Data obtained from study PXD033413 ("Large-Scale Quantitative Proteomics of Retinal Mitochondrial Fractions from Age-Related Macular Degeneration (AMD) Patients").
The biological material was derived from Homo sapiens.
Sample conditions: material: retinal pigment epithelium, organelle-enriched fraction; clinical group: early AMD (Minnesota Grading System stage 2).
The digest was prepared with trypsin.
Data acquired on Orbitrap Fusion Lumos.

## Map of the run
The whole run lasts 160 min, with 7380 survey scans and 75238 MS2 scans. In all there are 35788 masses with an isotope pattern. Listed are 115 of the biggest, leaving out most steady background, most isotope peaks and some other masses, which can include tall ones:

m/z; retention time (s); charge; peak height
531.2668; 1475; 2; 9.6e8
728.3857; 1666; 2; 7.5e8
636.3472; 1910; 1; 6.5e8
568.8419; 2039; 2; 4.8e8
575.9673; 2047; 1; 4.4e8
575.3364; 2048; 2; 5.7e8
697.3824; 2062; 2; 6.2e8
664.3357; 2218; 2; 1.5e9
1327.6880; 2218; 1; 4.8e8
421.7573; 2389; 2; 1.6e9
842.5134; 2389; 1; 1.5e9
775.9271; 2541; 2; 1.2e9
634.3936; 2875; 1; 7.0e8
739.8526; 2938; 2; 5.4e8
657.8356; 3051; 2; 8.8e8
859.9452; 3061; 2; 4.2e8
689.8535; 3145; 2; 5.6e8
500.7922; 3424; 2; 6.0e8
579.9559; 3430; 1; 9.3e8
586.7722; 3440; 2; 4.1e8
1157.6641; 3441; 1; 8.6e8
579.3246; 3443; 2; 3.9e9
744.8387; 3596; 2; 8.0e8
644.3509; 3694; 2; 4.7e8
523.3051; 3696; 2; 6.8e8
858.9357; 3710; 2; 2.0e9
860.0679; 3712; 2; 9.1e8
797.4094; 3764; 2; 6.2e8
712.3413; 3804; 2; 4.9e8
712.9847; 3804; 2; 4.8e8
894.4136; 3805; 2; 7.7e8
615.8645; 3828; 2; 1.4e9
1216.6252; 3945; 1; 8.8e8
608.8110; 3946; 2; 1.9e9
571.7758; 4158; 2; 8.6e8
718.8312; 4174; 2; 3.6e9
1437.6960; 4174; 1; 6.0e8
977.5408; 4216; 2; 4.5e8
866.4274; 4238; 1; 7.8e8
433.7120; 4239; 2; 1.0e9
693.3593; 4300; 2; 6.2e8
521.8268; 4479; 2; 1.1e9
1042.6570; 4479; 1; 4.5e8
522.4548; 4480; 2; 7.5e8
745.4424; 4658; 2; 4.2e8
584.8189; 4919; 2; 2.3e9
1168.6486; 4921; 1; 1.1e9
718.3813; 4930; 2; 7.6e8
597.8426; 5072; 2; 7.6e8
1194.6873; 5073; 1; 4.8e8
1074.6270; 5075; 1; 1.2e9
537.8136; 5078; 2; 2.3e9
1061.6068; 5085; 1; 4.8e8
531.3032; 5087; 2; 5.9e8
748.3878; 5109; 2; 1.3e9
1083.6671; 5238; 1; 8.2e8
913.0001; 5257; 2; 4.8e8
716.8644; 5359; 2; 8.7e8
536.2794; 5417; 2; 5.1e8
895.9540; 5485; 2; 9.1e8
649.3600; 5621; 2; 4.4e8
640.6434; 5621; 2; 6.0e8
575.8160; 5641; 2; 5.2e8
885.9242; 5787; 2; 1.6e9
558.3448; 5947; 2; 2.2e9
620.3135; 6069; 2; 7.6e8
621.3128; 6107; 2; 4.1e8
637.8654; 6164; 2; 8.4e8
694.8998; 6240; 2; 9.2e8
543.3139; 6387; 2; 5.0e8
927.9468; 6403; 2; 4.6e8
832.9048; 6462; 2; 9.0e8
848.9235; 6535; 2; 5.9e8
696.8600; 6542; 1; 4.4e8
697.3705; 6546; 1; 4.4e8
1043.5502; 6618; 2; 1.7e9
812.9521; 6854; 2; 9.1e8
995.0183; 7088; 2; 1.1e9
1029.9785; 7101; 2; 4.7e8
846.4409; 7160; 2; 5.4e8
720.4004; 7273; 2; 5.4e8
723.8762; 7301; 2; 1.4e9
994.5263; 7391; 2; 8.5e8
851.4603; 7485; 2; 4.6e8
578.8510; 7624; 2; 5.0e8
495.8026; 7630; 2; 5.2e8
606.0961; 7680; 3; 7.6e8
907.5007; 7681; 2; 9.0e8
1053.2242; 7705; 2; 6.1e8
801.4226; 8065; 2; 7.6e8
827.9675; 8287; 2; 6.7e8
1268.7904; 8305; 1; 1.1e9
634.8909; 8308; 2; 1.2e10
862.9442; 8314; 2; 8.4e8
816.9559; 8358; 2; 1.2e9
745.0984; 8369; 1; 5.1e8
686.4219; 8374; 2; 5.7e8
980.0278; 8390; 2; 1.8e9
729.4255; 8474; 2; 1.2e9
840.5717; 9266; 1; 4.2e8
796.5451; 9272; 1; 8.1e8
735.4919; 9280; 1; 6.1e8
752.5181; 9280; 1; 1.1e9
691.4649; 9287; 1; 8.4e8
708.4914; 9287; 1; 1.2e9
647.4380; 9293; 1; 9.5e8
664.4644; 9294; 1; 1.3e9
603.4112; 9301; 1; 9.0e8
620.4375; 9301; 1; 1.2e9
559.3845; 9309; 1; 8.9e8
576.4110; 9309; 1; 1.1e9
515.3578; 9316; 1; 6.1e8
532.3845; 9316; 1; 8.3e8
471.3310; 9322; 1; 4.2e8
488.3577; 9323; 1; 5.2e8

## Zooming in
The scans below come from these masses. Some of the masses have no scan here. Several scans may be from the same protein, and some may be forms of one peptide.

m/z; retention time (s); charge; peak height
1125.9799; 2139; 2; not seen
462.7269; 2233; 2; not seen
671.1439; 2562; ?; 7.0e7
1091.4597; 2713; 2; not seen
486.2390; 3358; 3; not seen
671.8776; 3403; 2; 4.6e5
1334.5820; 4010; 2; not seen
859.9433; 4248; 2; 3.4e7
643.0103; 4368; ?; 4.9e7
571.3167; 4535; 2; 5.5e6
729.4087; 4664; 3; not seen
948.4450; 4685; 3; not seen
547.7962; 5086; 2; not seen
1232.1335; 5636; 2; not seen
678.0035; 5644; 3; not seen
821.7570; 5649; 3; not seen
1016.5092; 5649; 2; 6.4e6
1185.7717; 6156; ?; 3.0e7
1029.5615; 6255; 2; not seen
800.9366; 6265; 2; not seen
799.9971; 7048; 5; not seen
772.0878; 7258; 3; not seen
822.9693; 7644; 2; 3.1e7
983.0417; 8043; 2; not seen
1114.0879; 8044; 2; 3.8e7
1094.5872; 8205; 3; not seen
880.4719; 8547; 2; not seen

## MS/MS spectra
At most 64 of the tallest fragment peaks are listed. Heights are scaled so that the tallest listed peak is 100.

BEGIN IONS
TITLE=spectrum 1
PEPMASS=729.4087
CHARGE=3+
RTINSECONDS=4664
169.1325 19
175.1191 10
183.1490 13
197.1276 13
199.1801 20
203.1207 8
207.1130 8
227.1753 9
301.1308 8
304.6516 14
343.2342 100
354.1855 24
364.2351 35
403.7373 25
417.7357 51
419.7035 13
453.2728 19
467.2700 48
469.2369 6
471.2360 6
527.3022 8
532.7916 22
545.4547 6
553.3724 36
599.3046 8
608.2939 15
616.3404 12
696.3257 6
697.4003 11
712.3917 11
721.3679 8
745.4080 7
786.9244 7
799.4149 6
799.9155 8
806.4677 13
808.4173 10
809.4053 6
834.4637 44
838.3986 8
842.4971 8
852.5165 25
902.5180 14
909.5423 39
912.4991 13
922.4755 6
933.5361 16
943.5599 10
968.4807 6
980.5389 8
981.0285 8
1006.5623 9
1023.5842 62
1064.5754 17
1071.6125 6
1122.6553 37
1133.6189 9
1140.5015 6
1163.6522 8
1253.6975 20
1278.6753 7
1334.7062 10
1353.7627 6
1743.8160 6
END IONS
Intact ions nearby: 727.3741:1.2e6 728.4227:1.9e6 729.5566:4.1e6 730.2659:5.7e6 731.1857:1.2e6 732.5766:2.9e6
Interpretation: LLHYLGHVMVNGPTTPIPVK
Match probability: 99%
Other contenders: nothing close
Fragment assignments:
y3	343.2342
y5	553.3724
y8	852.5165
y9	909.5423
y10	1023.5842
y11	1122.6553
y12	1253.6975
y14++	745.4080
y18++	980.5389
b2	227.1753
b3	364.2351
b4	527.3022
b6	697.4003
b7	834.4637
b7++	417.7357
b8	933.5361
b8++	467.2700
b9	1064.5754
b9++	532.7916
b10	1163.6522
b12	1334.7062
y10-NH3	1006.5623
b15-H2O++	808.4173
a2	199.1801
a7	806.4677
internal-PV-CO	169.1325
internal-PV	197.1276
internal-HY	301.1308
internal-HYLG	471.2360

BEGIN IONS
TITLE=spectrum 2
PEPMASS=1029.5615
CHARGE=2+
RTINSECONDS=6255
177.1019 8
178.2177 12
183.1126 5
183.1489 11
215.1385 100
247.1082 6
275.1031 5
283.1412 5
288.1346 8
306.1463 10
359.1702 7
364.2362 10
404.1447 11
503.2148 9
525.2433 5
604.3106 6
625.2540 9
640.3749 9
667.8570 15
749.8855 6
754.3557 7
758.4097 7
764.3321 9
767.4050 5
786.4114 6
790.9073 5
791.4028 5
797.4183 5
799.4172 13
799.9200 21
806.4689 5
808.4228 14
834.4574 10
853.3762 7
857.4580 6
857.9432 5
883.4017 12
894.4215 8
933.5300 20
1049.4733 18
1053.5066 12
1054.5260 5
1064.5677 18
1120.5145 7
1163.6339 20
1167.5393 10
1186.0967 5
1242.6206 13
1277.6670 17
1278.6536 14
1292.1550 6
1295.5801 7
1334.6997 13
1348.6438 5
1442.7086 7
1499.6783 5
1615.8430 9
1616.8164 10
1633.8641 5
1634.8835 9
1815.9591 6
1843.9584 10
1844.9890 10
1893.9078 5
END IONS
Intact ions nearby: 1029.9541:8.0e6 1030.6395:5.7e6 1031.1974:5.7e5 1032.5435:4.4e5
Compared with scan 1, this peptide measures about 128.10 Da lighter. The peaks in common include scan 1's b3, b7, b8, b9, b10 and b12. Shifted by that mass: that scan's y3 to 215.1385 (y2 here).
Interpretation: LLHYLGHVMVNGPTTPIPV
Match probability: 99%
Other contenders: nothing close
Fragment assignments:
y2	215.1385
b3	364.2362
b5	640.3749
b7	834.4574
b8	933.5300
b9	1064.5677
b10	1163.6339
b11	1277.6670
b12	1334.6997
b12++	667.8570
b15	1633.8641
b17	1843.9584
b15-H2O	1615.8430
b15-NH3	1616.8164
b15-H2O++	808.4228
b16-NH3++	857.4580
a7	806.4689

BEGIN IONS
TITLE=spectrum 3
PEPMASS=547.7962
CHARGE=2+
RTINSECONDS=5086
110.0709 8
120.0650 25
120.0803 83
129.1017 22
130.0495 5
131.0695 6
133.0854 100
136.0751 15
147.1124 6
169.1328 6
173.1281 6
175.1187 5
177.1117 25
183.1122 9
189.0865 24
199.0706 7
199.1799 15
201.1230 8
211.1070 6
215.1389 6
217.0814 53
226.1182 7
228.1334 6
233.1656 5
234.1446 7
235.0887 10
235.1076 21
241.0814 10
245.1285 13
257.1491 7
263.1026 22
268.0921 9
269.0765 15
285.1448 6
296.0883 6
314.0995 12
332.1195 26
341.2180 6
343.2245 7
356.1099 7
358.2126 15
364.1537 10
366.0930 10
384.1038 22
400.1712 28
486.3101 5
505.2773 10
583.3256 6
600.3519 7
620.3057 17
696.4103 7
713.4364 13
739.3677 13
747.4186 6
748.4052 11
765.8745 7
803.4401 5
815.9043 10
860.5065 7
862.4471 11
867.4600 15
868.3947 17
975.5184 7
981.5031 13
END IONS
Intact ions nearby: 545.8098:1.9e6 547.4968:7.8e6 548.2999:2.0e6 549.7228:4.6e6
Interpretation: LNKPFLFDT
Match probability: 99%
Other contenders: nothing close
Fragment assignments:
y1	120.0650
y2	235.0887
y6	739.3677
y7	867.4600
y8	981.5031
b2	228.1334
b5	600.3519
b6	713.4364
b7	860.5065
b8	975.5184
y2-H2O	217.0814
y3-H2O	364.1537
b2-NH3	211.1070
b5-NH3	583.3256
b6-NH3	696.4103
internal-PFL	358.2126
internal-KPFL	486.3101
internal-PFLF	505.2773
internal-PFLFD	620.3057
F immonium	120.0803

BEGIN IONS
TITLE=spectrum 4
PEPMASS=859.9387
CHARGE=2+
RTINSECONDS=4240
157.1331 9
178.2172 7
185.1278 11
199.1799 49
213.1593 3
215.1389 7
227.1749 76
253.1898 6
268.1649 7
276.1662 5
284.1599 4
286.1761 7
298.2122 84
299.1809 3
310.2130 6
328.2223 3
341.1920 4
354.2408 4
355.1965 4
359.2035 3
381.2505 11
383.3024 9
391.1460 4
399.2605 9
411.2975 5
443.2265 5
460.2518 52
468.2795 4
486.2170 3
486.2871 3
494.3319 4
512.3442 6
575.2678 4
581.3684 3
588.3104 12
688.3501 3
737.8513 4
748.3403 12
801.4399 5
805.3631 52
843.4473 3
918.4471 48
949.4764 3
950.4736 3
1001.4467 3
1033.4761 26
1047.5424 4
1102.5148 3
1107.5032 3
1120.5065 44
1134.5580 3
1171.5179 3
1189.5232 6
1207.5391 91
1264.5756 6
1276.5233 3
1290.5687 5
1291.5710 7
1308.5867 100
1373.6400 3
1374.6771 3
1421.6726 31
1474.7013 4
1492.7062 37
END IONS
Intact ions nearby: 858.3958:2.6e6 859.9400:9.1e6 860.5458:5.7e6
Interpretation: LLALTSSDLGC[+57.0215]QPSRT
Match probability: 99%
Other contenders: nothing close
Fragment assignments:
y2	276.1662
y4	460.2518
y5	588.3104
y6	748.3403
y7	805.3631
y8	918.4471
y9	1033.4761
y10	1120.5065
y11	1207.5391
y12	1308.5867
y13	1421.6726
y14	1492.7062
b2	227.1749
b3	298.2122
b4	411.2975
b5	512.3442
b8	801.4399
y4-NH3	443.2265
y11-H2O	1189.5232
y12-H2O	1290.5687
y12-NH3	1291.5710
y14-H2O	1474.7013
y14-H2O++	737.8513
b5-H2O	494.3319
b6-H2O	581.3684
a2	199.1799
a4	383.3024
internal-LA-CO	157.1331
internal-LA	185.1278
internal-LT	215.1389
internal-ALT-H2O	268.1649
internal-ALT	286.1761
internal-PSR	341.1920
internal-TSSD	391.1460
internal-LALT	399.2605

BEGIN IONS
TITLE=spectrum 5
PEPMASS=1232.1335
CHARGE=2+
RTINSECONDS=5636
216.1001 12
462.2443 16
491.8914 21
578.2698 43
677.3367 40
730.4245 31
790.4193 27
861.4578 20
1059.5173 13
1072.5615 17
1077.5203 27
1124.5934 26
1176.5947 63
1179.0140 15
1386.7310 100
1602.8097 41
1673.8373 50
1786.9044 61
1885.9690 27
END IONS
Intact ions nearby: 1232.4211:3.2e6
Interpretation: SQPHQVLASEPIPFSDLQQVSR
Match probability: 90%
Other contenders: nothing close
Fragment assignments:
y6	730.4245
y10	1176.5947
y12	1386.7310
y14	1602.8097
y15	1673.8373
y16	1786.9044
y17	1885.9690
y20++	1124.5934
b2	216.1001
b5	578.2698
b6	677.3367
b7	790.4193
b8	861.4578
b10	1077.5203
b10-H2O	1059.5173
internal-PHQV	462.2443

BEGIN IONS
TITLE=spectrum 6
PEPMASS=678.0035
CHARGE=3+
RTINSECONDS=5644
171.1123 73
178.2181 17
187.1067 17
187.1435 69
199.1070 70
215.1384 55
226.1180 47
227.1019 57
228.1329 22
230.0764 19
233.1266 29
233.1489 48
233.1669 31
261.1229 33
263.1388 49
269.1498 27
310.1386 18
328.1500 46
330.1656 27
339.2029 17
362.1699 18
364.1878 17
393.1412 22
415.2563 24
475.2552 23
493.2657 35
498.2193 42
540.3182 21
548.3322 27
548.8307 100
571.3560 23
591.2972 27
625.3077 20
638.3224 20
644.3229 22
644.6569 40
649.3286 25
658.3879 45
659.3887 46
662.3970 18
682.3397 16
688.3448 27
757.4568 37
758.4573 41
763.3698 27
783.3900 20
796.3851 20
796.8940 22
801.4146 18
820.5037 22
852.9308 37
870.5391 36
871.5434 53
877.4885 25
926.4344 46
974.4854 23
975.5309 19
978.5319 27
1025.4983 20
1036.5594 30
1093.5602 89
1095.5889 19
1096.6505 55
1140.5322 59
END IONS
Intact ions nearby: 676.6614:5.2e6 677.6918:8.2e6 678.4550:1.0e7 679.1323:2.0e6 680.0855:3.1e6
Interpretation: TPELNLDQFHDKTPYTI
Match probability: 90%
Other contenders: nothing close
Fragment assignments:
y2	233.1489
y4	493.2657
y8	974.4854
y10++	625.3077
y13++	796.3851
y14++	852.9308
y16+++	644.3229
b2	199.1070
b3	328.1500
b7	783.3900
y2-H2O	215.1384
y4-H2O	475.2552
b3-H2O	310.1386
a2	171.1123
internal-TPY	362.1699
internal-PELNLD	682.3397
y16+++ isotope	644.6569
y13++ isotope	796.8940

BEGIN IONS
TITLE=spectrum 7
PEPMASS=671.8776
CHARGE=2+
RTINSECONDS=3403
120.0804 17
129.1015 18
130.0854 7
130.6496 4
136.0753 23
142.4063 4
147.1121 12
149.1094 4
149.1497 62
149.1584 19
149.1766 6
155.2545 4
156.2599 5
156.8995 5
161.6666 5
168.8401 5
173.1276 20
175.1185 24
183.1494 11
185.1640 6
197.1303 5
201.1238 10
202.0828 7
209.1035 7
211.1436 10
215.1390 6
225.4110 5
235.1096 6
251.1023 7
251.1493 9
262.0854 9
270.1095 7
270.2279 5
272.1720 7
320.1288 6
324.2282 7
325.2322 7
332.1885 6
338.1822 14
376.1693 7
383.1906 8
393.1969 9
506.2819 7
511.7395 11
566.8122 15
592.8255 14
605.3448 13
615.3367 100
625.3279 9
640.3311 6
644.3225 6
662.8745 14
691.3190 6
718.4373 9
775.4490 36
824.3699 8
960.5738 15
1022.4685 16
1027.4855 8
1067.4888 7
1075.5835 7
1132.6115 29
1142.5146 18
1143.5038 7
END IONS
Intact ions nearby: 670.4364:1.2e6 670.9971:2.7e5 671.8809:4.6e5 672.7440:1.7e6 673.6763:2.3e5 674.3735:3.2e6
Interpretation: LPGDK[+57.0215]GLVLMSR
Match probability: 90%
Other contenders: nothing close
Fragment assignments:
y1	175.1185
y3	393.1969
y4	506.2819
y5	605.3448
y6	718.4373
y7	775.4490
y8	960.5738
y9	1075.5835
y10	1132.6115
y10++	566.8122
y11++	615.3367
b2	211.1436
b4	383.1906
b6	625.3279
y3-NH3	376.1693
a2	183.1494
precursor-H2O++	662.8745
internal-PGD	270.1095

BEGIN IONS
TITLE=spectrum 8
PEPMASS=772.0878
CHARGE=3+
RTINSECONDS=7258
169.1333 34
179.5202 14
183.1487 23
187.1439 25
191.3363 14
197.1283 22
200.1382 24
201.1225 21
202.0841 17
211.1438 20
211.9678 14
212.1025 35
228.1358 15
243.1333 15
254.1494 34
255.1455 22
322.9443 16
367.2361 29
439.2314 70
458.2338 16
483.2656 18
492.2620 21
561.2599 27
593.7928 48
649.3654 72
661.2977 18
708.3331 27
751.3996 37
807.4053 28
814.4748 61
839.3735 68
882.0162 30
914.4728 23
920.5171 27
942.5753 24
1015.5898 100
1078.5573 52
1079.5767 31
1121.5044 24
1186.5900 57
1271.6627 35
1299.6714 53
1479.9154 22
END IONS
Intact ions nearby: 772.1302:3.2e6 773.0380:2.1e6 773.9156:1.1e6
Interpretation: RPPSAELYSNALPVGLPLPSHV
Match probability: 90%
Other contenders: nothing close
Fragment assignments:
y2	255.1455
y4	439.2314
y6	649.3654
y10	1015.5898
y21++	1079.5767
b7	751.3996
b8	914.4728
b11	1186.5900
b11++	593.7928
b12	1299.6714
b5-NH3	492.2620
internal-PVG	254.1494
internal-LPVG	367.2361

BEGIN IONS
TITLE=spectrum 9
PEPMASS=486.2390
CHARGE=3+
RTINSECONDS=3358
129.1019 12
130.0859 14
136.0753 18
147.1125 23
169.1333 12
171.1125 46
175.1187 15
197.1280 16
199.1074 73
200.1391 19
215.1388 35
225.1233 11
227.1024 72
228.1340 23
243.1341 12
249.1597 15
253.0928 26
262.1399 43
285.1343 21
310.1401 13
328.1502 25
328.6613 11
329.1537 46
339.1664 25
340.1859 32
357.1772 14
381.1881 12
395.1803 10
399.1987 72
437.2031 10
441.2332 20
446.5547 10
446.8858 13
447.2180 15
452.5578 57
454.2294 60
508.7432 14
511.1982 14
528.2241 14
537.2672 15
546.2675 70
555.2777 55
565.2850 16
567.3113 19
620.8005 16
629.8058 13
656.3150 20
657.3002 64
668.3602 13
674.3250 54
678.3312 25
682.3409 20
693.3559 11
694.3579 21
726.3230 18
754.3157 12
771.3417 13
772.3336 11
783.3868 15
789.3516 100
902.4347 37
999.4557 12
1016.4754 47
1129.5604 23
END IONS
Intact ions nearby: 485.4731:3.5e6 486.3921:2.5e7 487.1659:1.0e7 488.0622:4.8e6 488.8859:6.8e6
Relative to scan 6, the neutral mass is about 575.29 Da lighter. Shared peaks include scan 6's b2, b3 and b7. Moved by the same mass, divided by the ion's charge: that scan's y8 to 399.1987 (y3 here), y13++ to 508.7432 (y8++ here), y14++ to 565.2850 (y9++ here), y16+++ to 452.5578 (y11+++ here).
Interpretation: TPELNLDQFHDK
Match probability: 99%
Other contenders: nothing close
Fragment assignments:
y1	147.1125
y2	262.1399
y3	399.1987
y4	546.2675
y5	674.3250
y6	789.3516
y6++	395.1803
y7	902.4347
y8	1016.4754
y8++	508.7432
y9	1129.5604
y9++	565.2850
y10++	629.8058
y11++	678.3312
y11+++	452.5578
b2	199.1074
b3	328.1502
b4	441.2332
b5	555.2777
b6	668.3602
b7	783.3868
y1-H2O	129.1019
y1-NH3	130.0859
y3-H2O	381.1881
y5-H2O	656.3150
y5-NH3	657.3002
y5-H2O++	328.6613
y5-NH3++	329.1537
y6-H2O	771.3417
y8-NH3	999.4557
y10-H2O++	620.8005
b3-H2O	310.1401
b5-H2O	537.2672
a2	171.1125
internal-LN-CO	200.1391
internal-EL-CO	215.1388
internal-EL-H2O	225.1233
internal-PE	227.1024
internal-LN	228.1340
internal-EL	243.1341
internal-HD	253.0928
internal-FH	285.1343
internal-ELN-H2O	339.1664
internal-PEL	340.1859
internal-ELN	357.1772
internal-PELN	454.2294
internal-PELNL	567.3113
internal-PELNLD	682.3409

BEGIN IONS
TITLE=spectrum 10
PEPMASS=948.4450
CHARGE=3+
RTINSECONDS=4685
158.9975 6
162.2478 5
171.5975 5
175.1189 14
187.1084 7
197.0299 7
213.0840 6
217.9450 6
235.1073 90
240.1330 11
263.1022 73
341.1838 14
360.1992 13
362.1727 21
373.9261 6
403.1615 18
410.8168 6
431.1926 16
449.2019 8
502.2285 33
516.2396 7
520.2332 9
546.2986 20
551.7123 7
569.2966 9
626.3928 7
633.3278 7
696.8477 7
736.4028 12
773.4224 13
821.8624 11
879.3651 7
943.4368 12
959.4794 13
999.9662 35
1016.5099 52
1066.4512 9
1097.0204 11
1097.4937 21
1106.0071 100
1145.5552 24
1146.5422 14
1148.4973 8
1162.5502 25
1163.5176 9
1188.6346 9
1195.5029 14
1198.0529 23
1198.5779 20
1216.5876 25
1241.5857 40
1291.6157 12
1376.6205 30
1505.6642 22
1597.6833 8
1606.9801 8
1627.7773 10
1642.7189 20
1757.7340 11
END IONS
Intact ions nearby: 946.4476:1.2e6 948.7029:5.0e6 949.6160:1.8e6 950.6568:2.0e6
Interpretation: DFVSALPDKLDHEC[+57.0215]AEGGENLSVGQR
Match probability: 99%
Other contenders: nothing close
Fragment assignments:
y1	175.1189
y3	360.1992
y5	546.2986
y7	773.4224
y9	959.4794
y10	1016.5099
y11	1145.5552
y12	1216.5876
y13	1376.6205
y14	1505.6642
y15	1642.7189
y15++	821.8624
y16	1757.7340
y18++	999.9662
y20++	1106.0071
y21++	1162.5502
y22++	1198.0529
y23++	1241.5857
b2	263.1022
b3	362.1727
b4	449.2019
b5	520.2332
b6	633.3278
y12-H2O	1198.5779
y20-NH3++	1097.4937
b4-H2O	431.1926
b5-H2O	502.2285
a2	235.1073
internal-VS	187.1084
internal-PDK	341.1838

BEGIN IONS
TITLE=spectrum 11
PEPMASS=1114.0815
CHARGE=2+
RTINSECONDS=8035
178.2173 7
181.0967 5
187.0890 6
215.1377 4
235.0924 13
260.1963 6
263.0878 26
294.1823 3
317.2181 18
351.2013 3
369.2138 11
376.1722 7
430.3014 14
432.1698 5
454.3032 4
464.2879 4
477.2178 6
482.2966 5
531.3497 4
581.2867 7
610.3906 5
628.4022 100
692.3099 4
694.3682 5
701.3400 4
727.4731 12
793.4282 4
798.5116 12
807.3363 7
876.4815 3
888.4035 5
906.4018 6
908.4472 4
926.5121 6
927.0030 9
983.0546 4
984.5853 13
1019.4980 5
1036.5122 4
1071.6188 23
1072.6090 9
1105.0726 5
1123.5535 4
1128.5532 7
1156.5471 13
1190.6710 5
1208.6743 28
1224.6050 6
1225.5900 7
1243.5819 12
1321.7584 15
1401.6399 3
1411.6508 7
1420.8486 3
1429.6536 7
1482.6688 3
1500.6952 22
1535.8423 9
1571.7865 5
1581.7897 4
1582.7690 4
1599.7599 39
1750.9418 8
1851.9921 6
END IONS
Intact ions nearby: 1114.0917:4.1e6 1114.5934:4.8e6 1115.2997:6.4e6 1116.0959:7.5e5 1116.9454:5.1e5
Interpretation: MMITSQDVLHSWAVPTLGLK
Match probability: 99%
Other contenders: nothing close
Fragment assignments:
y2	260.1963
y3	317.2181
y4	430.3014
y5	531.3497
y6	628.4022
y7	727.4731
y8	798.5116
y9	984.5853
y10	1071.6188
y11	1208.6743
y12	1321.7584
y14	1535.8423
y16	1750.9418
y17	1851.9921
b2	263.0878
b3	376.1722
b4	477.2178
b6	692.3099
b7	807.3363
b8	906.4018
b9	1019.4980
b10	1156.5471
b11	1243.5819
b12	1429.6536
b13	1500.6952
b14	1599.7599
y6-H2O	610.3906
y11-H2O	1190.6710
b8-H2O	888.4035
b12-H2O	1411.6508
b13-H2O	1482.6688
a2	235.0924
a10	1128.5532
precursor-H2O++	1105.0726
internal-IT	215.1377
internal-AVPT	369.2138
internal-TSQD	432.1698
internal-PTLGL	482.2966

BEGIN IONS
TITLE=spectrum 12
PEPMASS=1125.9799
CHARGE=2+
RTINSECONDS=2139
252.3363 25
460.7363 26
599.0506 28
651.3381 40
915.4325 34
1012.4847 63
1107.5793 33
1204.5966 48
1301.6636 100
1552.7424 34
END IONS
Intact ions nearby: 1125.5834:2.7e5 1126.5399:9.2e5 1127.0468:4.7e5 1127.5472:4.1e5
Interpretation: DC[+57.0215]ATEEDEPPAPELHQDAAR
Match probability: 60%
Other contenders: nothing close
Fragment assignments:
y11	1204.5966
y12	1301.6636
y12++	651.3381

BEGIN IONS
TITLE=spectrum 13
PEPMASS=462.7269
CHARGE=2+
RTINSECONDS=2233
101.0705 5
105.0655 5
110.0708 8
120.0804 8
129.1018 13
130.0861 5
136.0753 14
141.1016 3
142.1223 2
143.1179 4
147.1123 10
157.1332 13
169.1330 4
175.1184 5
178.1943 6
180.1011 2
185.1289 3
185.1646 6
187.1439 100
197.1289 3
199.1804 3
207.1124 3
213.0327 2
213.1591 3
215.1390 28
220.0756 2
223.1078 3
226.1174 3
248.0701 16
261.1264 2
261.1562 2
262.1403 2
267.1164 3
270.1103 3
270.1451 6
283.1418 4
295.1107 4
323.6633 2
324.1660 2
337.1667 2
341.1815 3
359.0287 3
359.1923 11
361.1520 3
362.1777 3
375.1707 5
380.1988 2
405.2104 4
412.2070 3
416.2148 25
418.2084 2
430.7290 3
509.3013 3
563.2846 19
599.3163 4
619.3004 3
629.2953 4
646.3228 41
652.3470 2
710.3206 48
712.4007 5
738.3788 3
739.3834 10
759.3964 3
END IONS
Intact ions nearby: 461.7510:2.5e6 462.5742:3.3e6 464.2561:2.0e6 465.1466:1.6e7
Interpretation: TIM[+15.9949]FGPDK
Match probability: 99%
Other contenders: nothing close
Fragment assignments:
y1	147.1123
y2	262.1403
y3	359.1923
y4	416.2148
y5	563.2846
y6	710.3206
y7++	412.2070
b2	215.1390
b3	362.1777
y1-H2O	129.1018
y1-NH3	130.0861
y3-H2O	341.1815
y6-CH4SO	646.3228
b2-H2O	197.1289
b6-CH4SO	599.3163
a2	187.1439
precursor-CH4SO++	430.7290
internal-IM[+15.9949]	261.1264
internal-M[+15.9949]F-CO	267.1164
internal-GPD	270.1103
internal-M[+15.9949]F	295.1107
F immonium	120.0804

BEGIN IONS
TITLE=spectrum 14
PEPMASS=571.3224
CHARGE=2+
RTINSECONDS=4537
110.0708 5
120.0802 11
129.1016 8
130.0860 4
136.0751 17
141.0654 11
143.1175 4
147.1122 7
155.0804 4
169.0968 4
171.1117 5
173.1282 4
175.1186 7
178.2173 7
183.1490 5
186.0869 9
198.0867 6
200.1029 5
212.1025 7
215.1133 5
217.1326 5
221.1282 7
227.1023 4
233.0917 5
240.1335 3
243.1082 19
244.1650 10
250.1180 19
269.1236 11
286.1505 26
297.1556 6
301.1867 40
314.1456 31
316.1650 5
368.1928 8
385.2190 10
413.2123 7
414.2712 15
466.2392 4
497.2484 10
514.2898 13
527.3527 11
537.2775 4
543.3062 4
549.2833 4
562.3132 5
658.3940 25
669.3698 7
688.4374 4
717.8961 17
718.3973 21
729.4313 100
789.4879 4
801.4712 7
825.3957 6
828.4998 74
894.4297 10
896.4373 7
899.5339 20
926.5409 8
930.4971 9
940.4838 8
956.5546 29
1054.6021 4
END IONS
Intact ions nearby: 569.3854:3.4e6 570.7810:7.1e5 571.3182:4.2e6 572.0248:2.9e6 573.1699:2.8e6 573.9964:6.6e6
Interpretation: no reliable match

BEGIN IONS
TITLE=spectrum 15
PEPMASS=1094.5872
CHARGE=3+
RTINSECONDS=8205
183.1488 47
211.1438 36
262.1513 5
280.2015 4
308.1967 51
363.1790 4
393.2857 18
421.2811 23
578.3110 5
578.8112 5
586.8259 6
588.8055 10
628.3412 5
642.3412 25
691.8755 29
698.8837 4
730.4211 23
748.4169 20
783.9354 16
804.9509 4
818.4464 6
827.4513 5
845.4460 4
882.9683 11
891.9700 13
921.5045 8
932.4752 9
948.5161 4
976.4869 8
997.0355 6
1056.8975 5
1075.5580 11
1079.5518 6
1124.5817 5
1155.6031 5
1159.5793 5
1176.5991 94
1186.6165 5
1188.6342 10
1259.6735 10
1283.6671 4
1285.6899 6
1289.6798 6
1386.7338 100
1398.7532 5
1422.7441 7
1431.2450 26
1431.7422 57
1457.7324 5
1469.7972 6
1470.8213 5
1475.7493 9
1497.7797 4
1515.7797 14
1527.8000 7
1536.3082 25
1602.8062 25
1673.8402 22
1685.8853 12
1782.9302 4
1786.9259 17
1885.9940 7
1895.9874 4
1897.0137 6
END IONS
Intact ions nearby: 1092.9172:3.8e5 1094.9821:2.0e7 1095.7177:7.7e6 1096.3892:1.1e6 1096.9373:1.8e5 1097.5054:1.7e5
Compared with scan 5, this peptide measures about 818.49 Da heavier. Shared peaks include that scan's y6, y10, y12, y14, y15, y16, y17 and y20++.
Interpretation: LPPLPSLTSQPHQVLASEPIPFSDLQQVSR
Match probability: 99%
Other contenders: nothing close
Fragment assignments:
y2	262.1513
y6	730.4211
y7	845.4460
y8	932.4752
y9	1079.5518
y10	1176.5991
y10++	588.8055
y11	1289.6798
y12	1386.7338
y13	1515.7797
y14	1602.8062
y15	1673.8402
y16	1786.9259
y17	1885.9940
y20++	1124.5817
y21++	1188.6342
y26++	1431.2450
y28++	1536.3082
y29+++	1056.8975
b2	211.1438
b3	308.1967
b4	421.2811
b13++	698.8837
b14++	748.4169
b15++	804.9509
b18++	948.5161
b19++	997.0355
y10-NH3	1159.5793
y13-H2O	1497.7797
y26-NH3++	1422.7441
y28-NH3++	1527.8000
a2	183.1488
a3	280.2015
a4	393.2857
internal-QPH	363.1790
y26++ isotope	1431.7422

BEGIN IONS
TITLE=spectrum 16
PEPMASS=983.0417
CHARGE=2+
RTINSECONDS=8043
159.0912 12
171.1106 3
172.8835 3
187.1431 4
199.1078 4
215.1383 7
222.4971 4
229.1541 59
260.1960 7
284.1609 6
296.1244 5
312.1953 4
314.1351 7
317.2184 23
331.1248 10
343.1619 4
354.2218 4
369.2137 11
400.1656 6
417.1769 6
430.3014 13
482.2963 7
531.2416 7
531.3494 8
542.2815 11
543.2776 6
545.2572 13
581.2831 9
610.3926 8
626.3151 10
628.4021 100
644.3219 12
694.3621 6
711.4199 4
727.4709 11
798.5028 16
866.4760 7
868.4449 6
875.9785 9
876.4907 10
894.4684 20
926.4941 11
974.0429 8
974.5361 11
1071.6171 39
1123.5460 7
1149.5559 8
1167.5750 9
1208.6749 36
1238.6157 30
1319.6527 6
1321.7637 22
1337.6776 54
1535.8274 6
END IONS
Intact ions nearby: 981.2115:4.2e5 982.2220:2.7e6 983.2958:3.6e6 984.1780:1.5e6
Against scan 11, the neutral mass is about 262.08 Da lighter. Recurring here: that scan's y4, y5, y6, y7, y8, y10, y11 and y12. Shifted by that mass: scan 11's b4 to 215.1383 (b2 here), b7 to 545.2572 (b5 here), b8 to 644.3219 (b6 here), b10 to 894.4684 (b8 here), b12 to 1167.5750 (b10 here).
Interpretation: ITSQDVLHSWAVPTLGLK
Match probability: 99%
Other contenders: nothing close
Fragment assignments:
y2	260.1960
y3	317.2184
y4	430.3014
y5	531.3494
y6	628.4021
y7	727.4709
y8	798.5028
y10	1071.6171
y11	1208.6749
y12	1321.7637
y16++	875.9785
y17++	926.4941
b2	215.1383
b5	545.2572
b6	644.3219
b8	894.4684
b10	1167.5750
b11	1238.6157
b12	1337.6776
y6-H2O	610.3926
b3-H2O	284.1609
b6-H2O	626.3151
b10-H2O	1149.5559
b12-H2O	1319.6527
a2	187.1431
a8	866.4760
precursor-H2O++	974.0429
precursor-NH3++	974.5361
internal-AV	171.1106
internal-PT	199.1078
internal-SQD	331.1248
internal-QDV	343.1619
internal-AVPT	369.2137
internal-PTLGL	482.2963
W immonium	159.0912

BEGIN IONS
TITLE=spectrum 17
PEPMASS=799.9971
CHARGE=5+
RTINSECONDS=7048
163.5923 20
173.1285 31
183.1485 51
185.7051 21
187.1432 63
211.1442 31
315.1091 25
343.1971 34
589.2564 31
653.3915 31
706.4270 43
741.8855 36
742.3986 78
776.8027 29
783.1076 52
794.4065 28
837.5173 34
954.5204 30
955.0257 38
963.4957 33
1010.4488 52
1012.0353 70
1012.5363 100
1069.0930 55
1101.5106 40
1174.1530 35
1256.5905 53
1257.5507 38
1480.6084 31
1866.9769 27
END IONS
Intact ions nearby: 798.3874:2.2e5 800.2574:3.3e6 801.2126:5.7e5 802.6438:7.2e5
Interpretation: MEDGSLDITQSIEDDPLLDAQLLPHHSLQ[+0.9840]AHFRPR
Match probability: 45%
Other contenders: nothing close
Fragment assignments:
y12++	742.3986
y16++	955.0257
y17++	1012.5363
y18++	1069.0930
y20++	1174.1530
y20+++	783.1076

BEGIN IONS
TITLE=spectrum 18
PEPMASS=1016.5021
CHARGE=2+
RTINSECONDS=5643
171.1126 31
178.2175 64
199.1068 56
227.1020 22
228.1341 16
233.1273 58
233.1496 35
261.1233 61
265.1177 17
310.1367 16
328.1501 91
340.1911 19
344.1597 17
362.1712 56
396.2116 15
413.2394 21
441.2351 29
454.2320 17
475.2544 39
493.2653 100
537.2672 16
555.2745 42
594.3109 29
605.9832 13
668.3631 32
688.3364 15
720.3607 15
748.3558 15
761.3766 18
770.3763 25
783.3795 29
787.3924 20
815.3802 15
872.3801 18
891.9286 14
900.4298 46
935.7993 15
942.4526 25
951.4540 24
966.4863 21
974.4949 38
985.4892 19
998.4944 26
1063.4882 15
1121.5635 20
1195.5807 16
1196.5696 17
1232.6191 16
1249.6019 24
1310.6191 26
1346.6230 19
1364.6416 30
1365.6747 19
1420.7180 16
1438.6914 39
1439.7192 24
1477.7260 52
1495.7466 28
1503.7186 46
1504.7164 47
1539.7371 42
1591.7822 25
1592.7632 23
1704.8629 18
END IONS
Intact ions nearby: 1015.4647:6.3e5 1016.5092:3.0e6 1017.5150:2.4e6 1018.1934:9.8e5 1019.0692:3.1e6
The same neutral mass as scan 6, at another charge and at about the same time. Recurring here: that scan's b2, b3, b7, y2, y4 and y8.
Interpretation: TPELNLDQFHDKTPYTI
Match probability: 99%
Other contenders: nothing close
Fragment assignments:
y2	233.1496
y3	396.2116
y4	493.2653
y5	594.3109
y8	974.4949
y9	1121.5635
y10	1249.6019
y11	1364.6416
y12	1477.7260
y13	1591.7822
y14	1704.8629
b2	199.1068
b3	328.1501
b4	441.2351
b5	555.2745
b6	668.3631
b7	783.3795
b10	1195.5807
b11	1310.6191
b12	1438.6914
b13	1539.7371
b13++	770.3763
b15++	900.4298
y4-H2O	475.2544
y10-NH3	1232.6191
y11-H2O	1346.6230
y13-H2O++	787.3924
b3-H2O	310.1367
b5-H2O	537.2672
b13-H2O++	761.3766
b15-NH3++	891.9286
b16-NH3++	942.4526
a2	171.1126
a4	413.2394
internal-PE	227.1020
internal-LN	228.1341
internal-PY-CO	233.1273
internal-PY	261.1233
internal-YT	265.1177
internal-TPY-H2O	344.1597
internal-TPY	362.1712
internal-PELN	454.2320

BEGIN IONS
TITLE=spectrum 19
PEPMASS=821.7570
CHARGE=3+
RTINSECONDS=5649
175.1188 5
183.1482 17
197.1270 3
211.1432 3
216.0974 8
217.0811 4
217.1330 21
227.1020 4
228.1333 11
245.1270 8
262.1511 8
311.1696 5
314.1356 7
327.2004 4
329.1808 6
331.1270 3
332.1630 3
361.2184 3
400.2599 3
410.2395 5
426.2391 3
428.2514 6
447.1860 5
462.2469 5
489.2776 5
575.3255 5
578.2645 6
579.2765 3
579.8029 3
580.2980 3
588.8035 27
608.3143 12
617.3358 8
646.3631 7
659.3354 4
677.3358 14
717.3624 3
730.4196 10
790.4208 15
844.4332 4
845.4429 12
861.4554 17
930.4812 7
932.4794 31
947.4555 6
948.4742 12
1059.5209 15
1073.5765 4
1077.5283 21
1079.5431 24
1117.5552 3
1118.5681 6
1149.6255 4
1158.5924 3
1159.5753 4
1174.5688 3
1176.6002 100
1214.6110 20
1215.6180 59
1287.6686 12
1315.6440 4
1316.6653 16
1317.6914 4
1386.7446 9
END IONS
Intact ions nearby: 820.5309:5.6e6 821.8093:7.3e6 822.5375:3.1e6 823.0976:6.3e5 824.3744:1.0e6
Same neutral mass as scan 5, at another charge and at about the same time. Shared peaks include that scan's b5, b6, b7, b8, b10, y6, y10 and y12.
Interpretation: SQPHQVLASEPIPFSDLQQVSR
Match probability: 99%
Other contenders: nothing close
Fragment assignments:
y1	175.1188
y2	262.1511
y3	361.2184
y4	489.2776
y5	617.3358
y6	730.4196
y7	845.4429
y8	932.4794
y9	1079.5431
y10	1176.6002
y10++	588.8035
y12	1386.7446
b2	216.0974
b5	578.2645
b6	677.3358
b7	790.4208
b8	861.4554
b10	1077.5283
b12	1287.6686
y2-NH3	245.1270
y10-H2O	1158.5924
y10-NH3	1159.5753
y10-H2O++	579.8029
b8-NH3	844.4332
b9-H2O	930.4812
b10-H2O	1059.5209
b11-NH3++	579.2765
internal-PI-CO	183.1482
internal-PI	211.1432
internal-SE	217.0811
internal-EP	227.1020
internal-QV	228.1333
internal-SEP	314.1356
internal-PFS	332.1630
internal-PFSD	447.1860
internal-PHQV	462.2469
internal-PHQVL	575.3255
internal-PHQVLA	646.3631

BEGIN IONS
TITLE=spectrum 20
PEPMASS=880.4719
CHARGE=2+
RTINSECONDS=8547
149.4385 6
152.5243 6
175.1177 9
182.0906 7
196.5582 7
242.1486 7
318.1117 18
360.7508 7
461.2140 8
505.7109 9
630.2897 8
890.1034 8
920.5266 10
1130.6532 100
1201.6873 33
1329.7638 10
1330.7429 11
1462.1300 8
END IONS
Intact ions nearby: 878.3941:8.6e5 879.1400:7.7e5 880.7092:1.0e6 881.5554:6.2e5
Interpretation: ADMLQAPLFTAEALLR
Match probability: 90%
Other contenders: nothing close
Fragment assignments:
y1	175.1177
y8	920.5266
y10	1130.6532
y11	1201.6873
y12	1329.7638
b3	318.1117
b6	630.2897
internal-LQ	242.1486

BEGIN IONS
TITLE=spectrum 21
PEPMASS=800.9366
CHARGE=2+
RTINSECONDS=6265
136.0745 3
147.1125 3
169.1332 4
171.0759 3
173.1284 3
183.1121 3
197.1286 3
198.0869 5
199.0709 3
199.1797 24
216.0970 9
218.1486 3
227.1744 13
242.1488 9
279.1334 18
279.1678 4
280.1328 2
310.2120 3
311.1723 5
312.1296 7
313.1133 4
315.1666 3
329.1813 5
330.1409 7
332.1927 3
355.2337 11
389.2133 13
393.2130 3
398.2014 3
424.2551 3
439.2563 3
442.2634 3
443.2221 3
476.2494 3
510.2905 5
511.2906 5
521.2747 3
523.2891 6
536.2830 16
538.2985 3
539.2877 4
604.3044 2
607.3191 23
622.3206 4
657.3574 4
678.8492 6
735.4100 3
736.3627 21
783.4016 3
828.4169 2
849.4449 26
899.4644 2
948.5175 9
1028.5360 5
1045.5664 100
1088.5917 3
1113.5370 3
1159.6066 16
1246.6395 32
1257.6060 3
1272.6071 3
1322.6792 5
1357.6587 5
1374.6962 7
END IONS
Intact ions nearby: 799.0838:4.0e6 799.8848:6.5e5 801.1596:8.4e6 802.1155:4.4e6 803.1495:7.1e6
Interpretation: LLQSNPVLEAFGNAK
Match probability: 99%
Other contenders: nothing close
Fragment assignments:
y1	147.1125
y2	218.1486
y3	332.1927
y4	389.2133
y5	536.2830
y6	607.3191
y7	736.3627
y8	849.4449
y9	948.5175
y10	1045.5664
y10++	523.2891
y11	1159.6066
y12	1246.6395
y13	1374.6962
b2	227.1744
b3	355.2337
b4	442.2634
y3-NH3	315.1666
y10-NH3	1028.5360
y13-NH3	1357.6587
y13-H2O++	678.8492
b4-H2O	424.2551
b5-H2O	538.2985
b5-NH3	539.2877
b7-NH3	735.4100
a2	199.1797
internal-PV-CO	169.1332
internal-PV	197.1286
internal-QS-H2O	198.0869
internal-QS	216.0970
internal-LQ	242.1488
internal-PVL	310.2120
internal-NPV	311.1723
internal-QSN-H2O	312.1296
internal-LQS	329.1813
internal-QSN	330.1409
internal-SNPV	398.2014
internal-PVLE	439.2563
internal-LQSN	443.2221
internal-PVLEA	510.2905
internal-PVLEAF	657.3574

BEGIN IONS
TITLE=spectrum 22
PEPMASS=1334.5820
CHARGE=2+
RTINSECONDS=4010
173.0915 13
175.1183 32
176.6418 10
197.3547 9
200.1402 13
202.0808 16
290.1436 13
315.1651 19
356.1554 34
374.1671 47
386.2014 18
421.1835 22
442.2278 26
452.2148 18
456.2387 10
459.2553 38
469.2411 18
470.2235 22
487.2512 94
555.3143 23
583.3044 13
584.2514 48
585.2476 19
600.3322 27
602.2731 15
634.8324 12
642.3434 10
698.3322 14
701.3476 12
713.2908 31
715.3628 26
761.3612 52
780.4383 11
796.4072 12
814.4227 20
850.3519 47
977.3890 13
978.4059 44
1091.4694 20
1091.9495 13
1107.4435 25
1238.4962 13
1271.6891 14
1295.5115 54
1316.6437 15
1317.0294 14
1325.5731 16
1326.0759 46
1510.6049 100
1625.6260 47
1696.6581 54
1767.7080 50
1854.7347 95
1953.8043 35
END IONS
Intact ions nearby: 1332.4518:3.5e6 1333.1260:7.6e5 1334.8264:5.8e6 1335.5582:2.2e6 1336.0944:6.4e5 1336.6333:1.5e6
Interpretation: TASNIIDVSAADSQGMEQHEYMDR
Match probability: 99%
Other contenders: nothing close
Fragment assignments:
y1	175.1183
y2	290.1436
y3	421.1835
y4	584.2514
y5	713.2908
y6	850.3519
y7	978.4059
y8	1107.4435
y9	1238.4962
y10	1295.5115
y12	1510.6049
y13	1625.6260
y14	1696.6581
y15	1767.7080
y16	1854.7347
y17	1953.8043
y17++	977.3890
y19++	1091.4694
b2	173.0915
b4	374.1671
b5	487.2512
b6	600.3322
b7	715.3628
b8	814.4227
b4-H2O	356.1554
b5-H2O	469.2411
b5-NH3	470.2235
b6-NH3	583.3044
b7-NH3	698.3322
b8-H2O	796.4072
a5	459.2553
precursor-H2O++	1325.5731
precursor-NH3++	1326.0759
internal-SN	202.0808
internal-SNI	315.1651
internal-ASNI	386.2014

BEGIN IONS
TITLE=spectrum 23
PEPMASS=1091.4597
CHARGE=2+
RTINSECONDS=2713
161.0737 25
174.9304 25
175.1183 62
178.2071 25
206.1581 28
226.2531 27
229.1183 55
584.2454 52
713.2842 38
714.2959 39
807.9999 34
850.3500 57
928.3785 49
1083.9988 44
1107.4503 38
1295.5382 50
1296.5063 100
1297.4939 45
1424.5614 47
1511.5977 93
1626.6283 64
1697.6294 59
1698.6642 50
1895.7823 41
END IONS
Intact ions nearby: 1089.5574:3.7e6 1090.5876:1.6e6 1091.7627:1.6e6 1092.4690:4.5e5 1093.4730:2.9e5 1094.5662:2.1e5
Against scan 22, the neutral mass is about 486.24 Da lighter. The peaks in common include that scan's y1, y4, y5, y6 and y8. Shifted by that mass: that scan's b7 to 229.1183 (b2 here).
Interpretation: IDVSAADSQGMEQHEYMDR
Match probability: 90%
Other contenders: nothing close
Fragment assignments:
y1	175.1183
y4	584.2454
y5	713.2842
y6	850.3500
y8	1107.4503
b2	229.1183

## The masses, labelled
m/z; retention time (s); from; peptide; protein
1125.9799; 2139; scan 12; DC[+57.0215]ATEEDEPPAPELHQDAAR (uncertain); TBC1D9B, if the peptide is right
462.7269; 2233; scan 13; TIM[+15.9949]FGPDK; CANX
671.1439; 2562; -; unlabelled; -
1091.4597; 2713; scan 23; IDVSAADSQGMEQHEYMDR; LAMTOR1
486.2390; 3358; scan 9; TPELNLDQFHDK; CANX
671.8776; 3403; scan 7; LPGDK[+57.0215]GLVLMSR; CANX
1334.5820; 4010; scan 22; TASNIIDVSAADSQGMEQHEYMDR; LAMTOR1
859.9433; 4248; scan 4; LLALTSSDLGC[+57.0215]QPSRT; TMEM192
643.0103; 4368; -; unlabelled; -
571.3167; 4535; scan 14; unlabelled; -
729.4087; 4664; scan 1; LLHYLGHVMVNGPTTPIPVK; PC
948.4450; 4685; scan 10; DFVSALPDKLDHEC[+57.0215]AEGGENLSVGQR; ABCC1
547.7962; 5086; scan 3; LNKPFLFDT; CANX
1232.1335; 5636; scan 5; SQPHQVLASEPIPFSDLQQVSR; LAMTOR1
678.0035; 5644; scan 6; TPELNLDQFHDKTPYTI; CANX
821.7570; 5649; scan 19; SQPHQVLASEPIPFSDLQQVSR; LAMTOR1
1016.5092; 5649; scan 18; TPELNLDQFHDKTPYTI; CANX
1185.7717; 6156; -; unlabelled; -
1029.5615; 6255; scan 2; LLHYLGHVMVNGPTTPIPV; PC
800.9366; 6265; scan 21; LLQSNPVLEAFGNAK; MYO1C (or a close relative)
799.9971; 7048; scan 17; MEDGSLDITQSIEDDPLLDAQLLPHHSLQ[+0.9840]AHFRPR (only a guess); TMEM192, if the peptide is right
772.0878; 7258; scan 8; RPPSAELYSNALPVGLPLPSHV; PDGFRB
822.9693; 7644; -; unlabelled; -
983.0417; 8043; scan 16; ITSQDVLHSWAVPTLGLK; MT-CO2
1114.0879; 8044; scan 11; MMITSQDVLHSWAVPTLGLK; MT-CO2
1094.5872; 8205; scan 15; LPPLPSLTSQPHQVLASEPIPFSDLQQVSR; LAMTOR1
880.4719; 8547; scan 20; ADMLQAPLFTAEALLR; ANKIB1

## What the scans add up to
- Scans 1 and 2: 2 peptides of Pyruvate carboxylase, mitochondrial (PC, P11498). These scans cover residues 500-519 of its 1178 residues.
- Scans 3, 6, 7, 9, 13 and 18: 5 peptides of Calnexin (CANX, P27824). These scans cover residues 114-125, 135-143 and 171-193 of its 592 residues.
- Scans 5, 15, 19, 22 and 23: 4 peptides of Ragulator complex protein LAMTOR1 (LAMTOR1, Q6IAA8). These scans cover residues 61-84 and 105-134 of its 161 residues.
- Scans 11 and 16: 2 peptides of Cytochrome c oxidase subunit 2 (MT-CO2, P00403). These scans cover residues 152-171 of its 227 residues.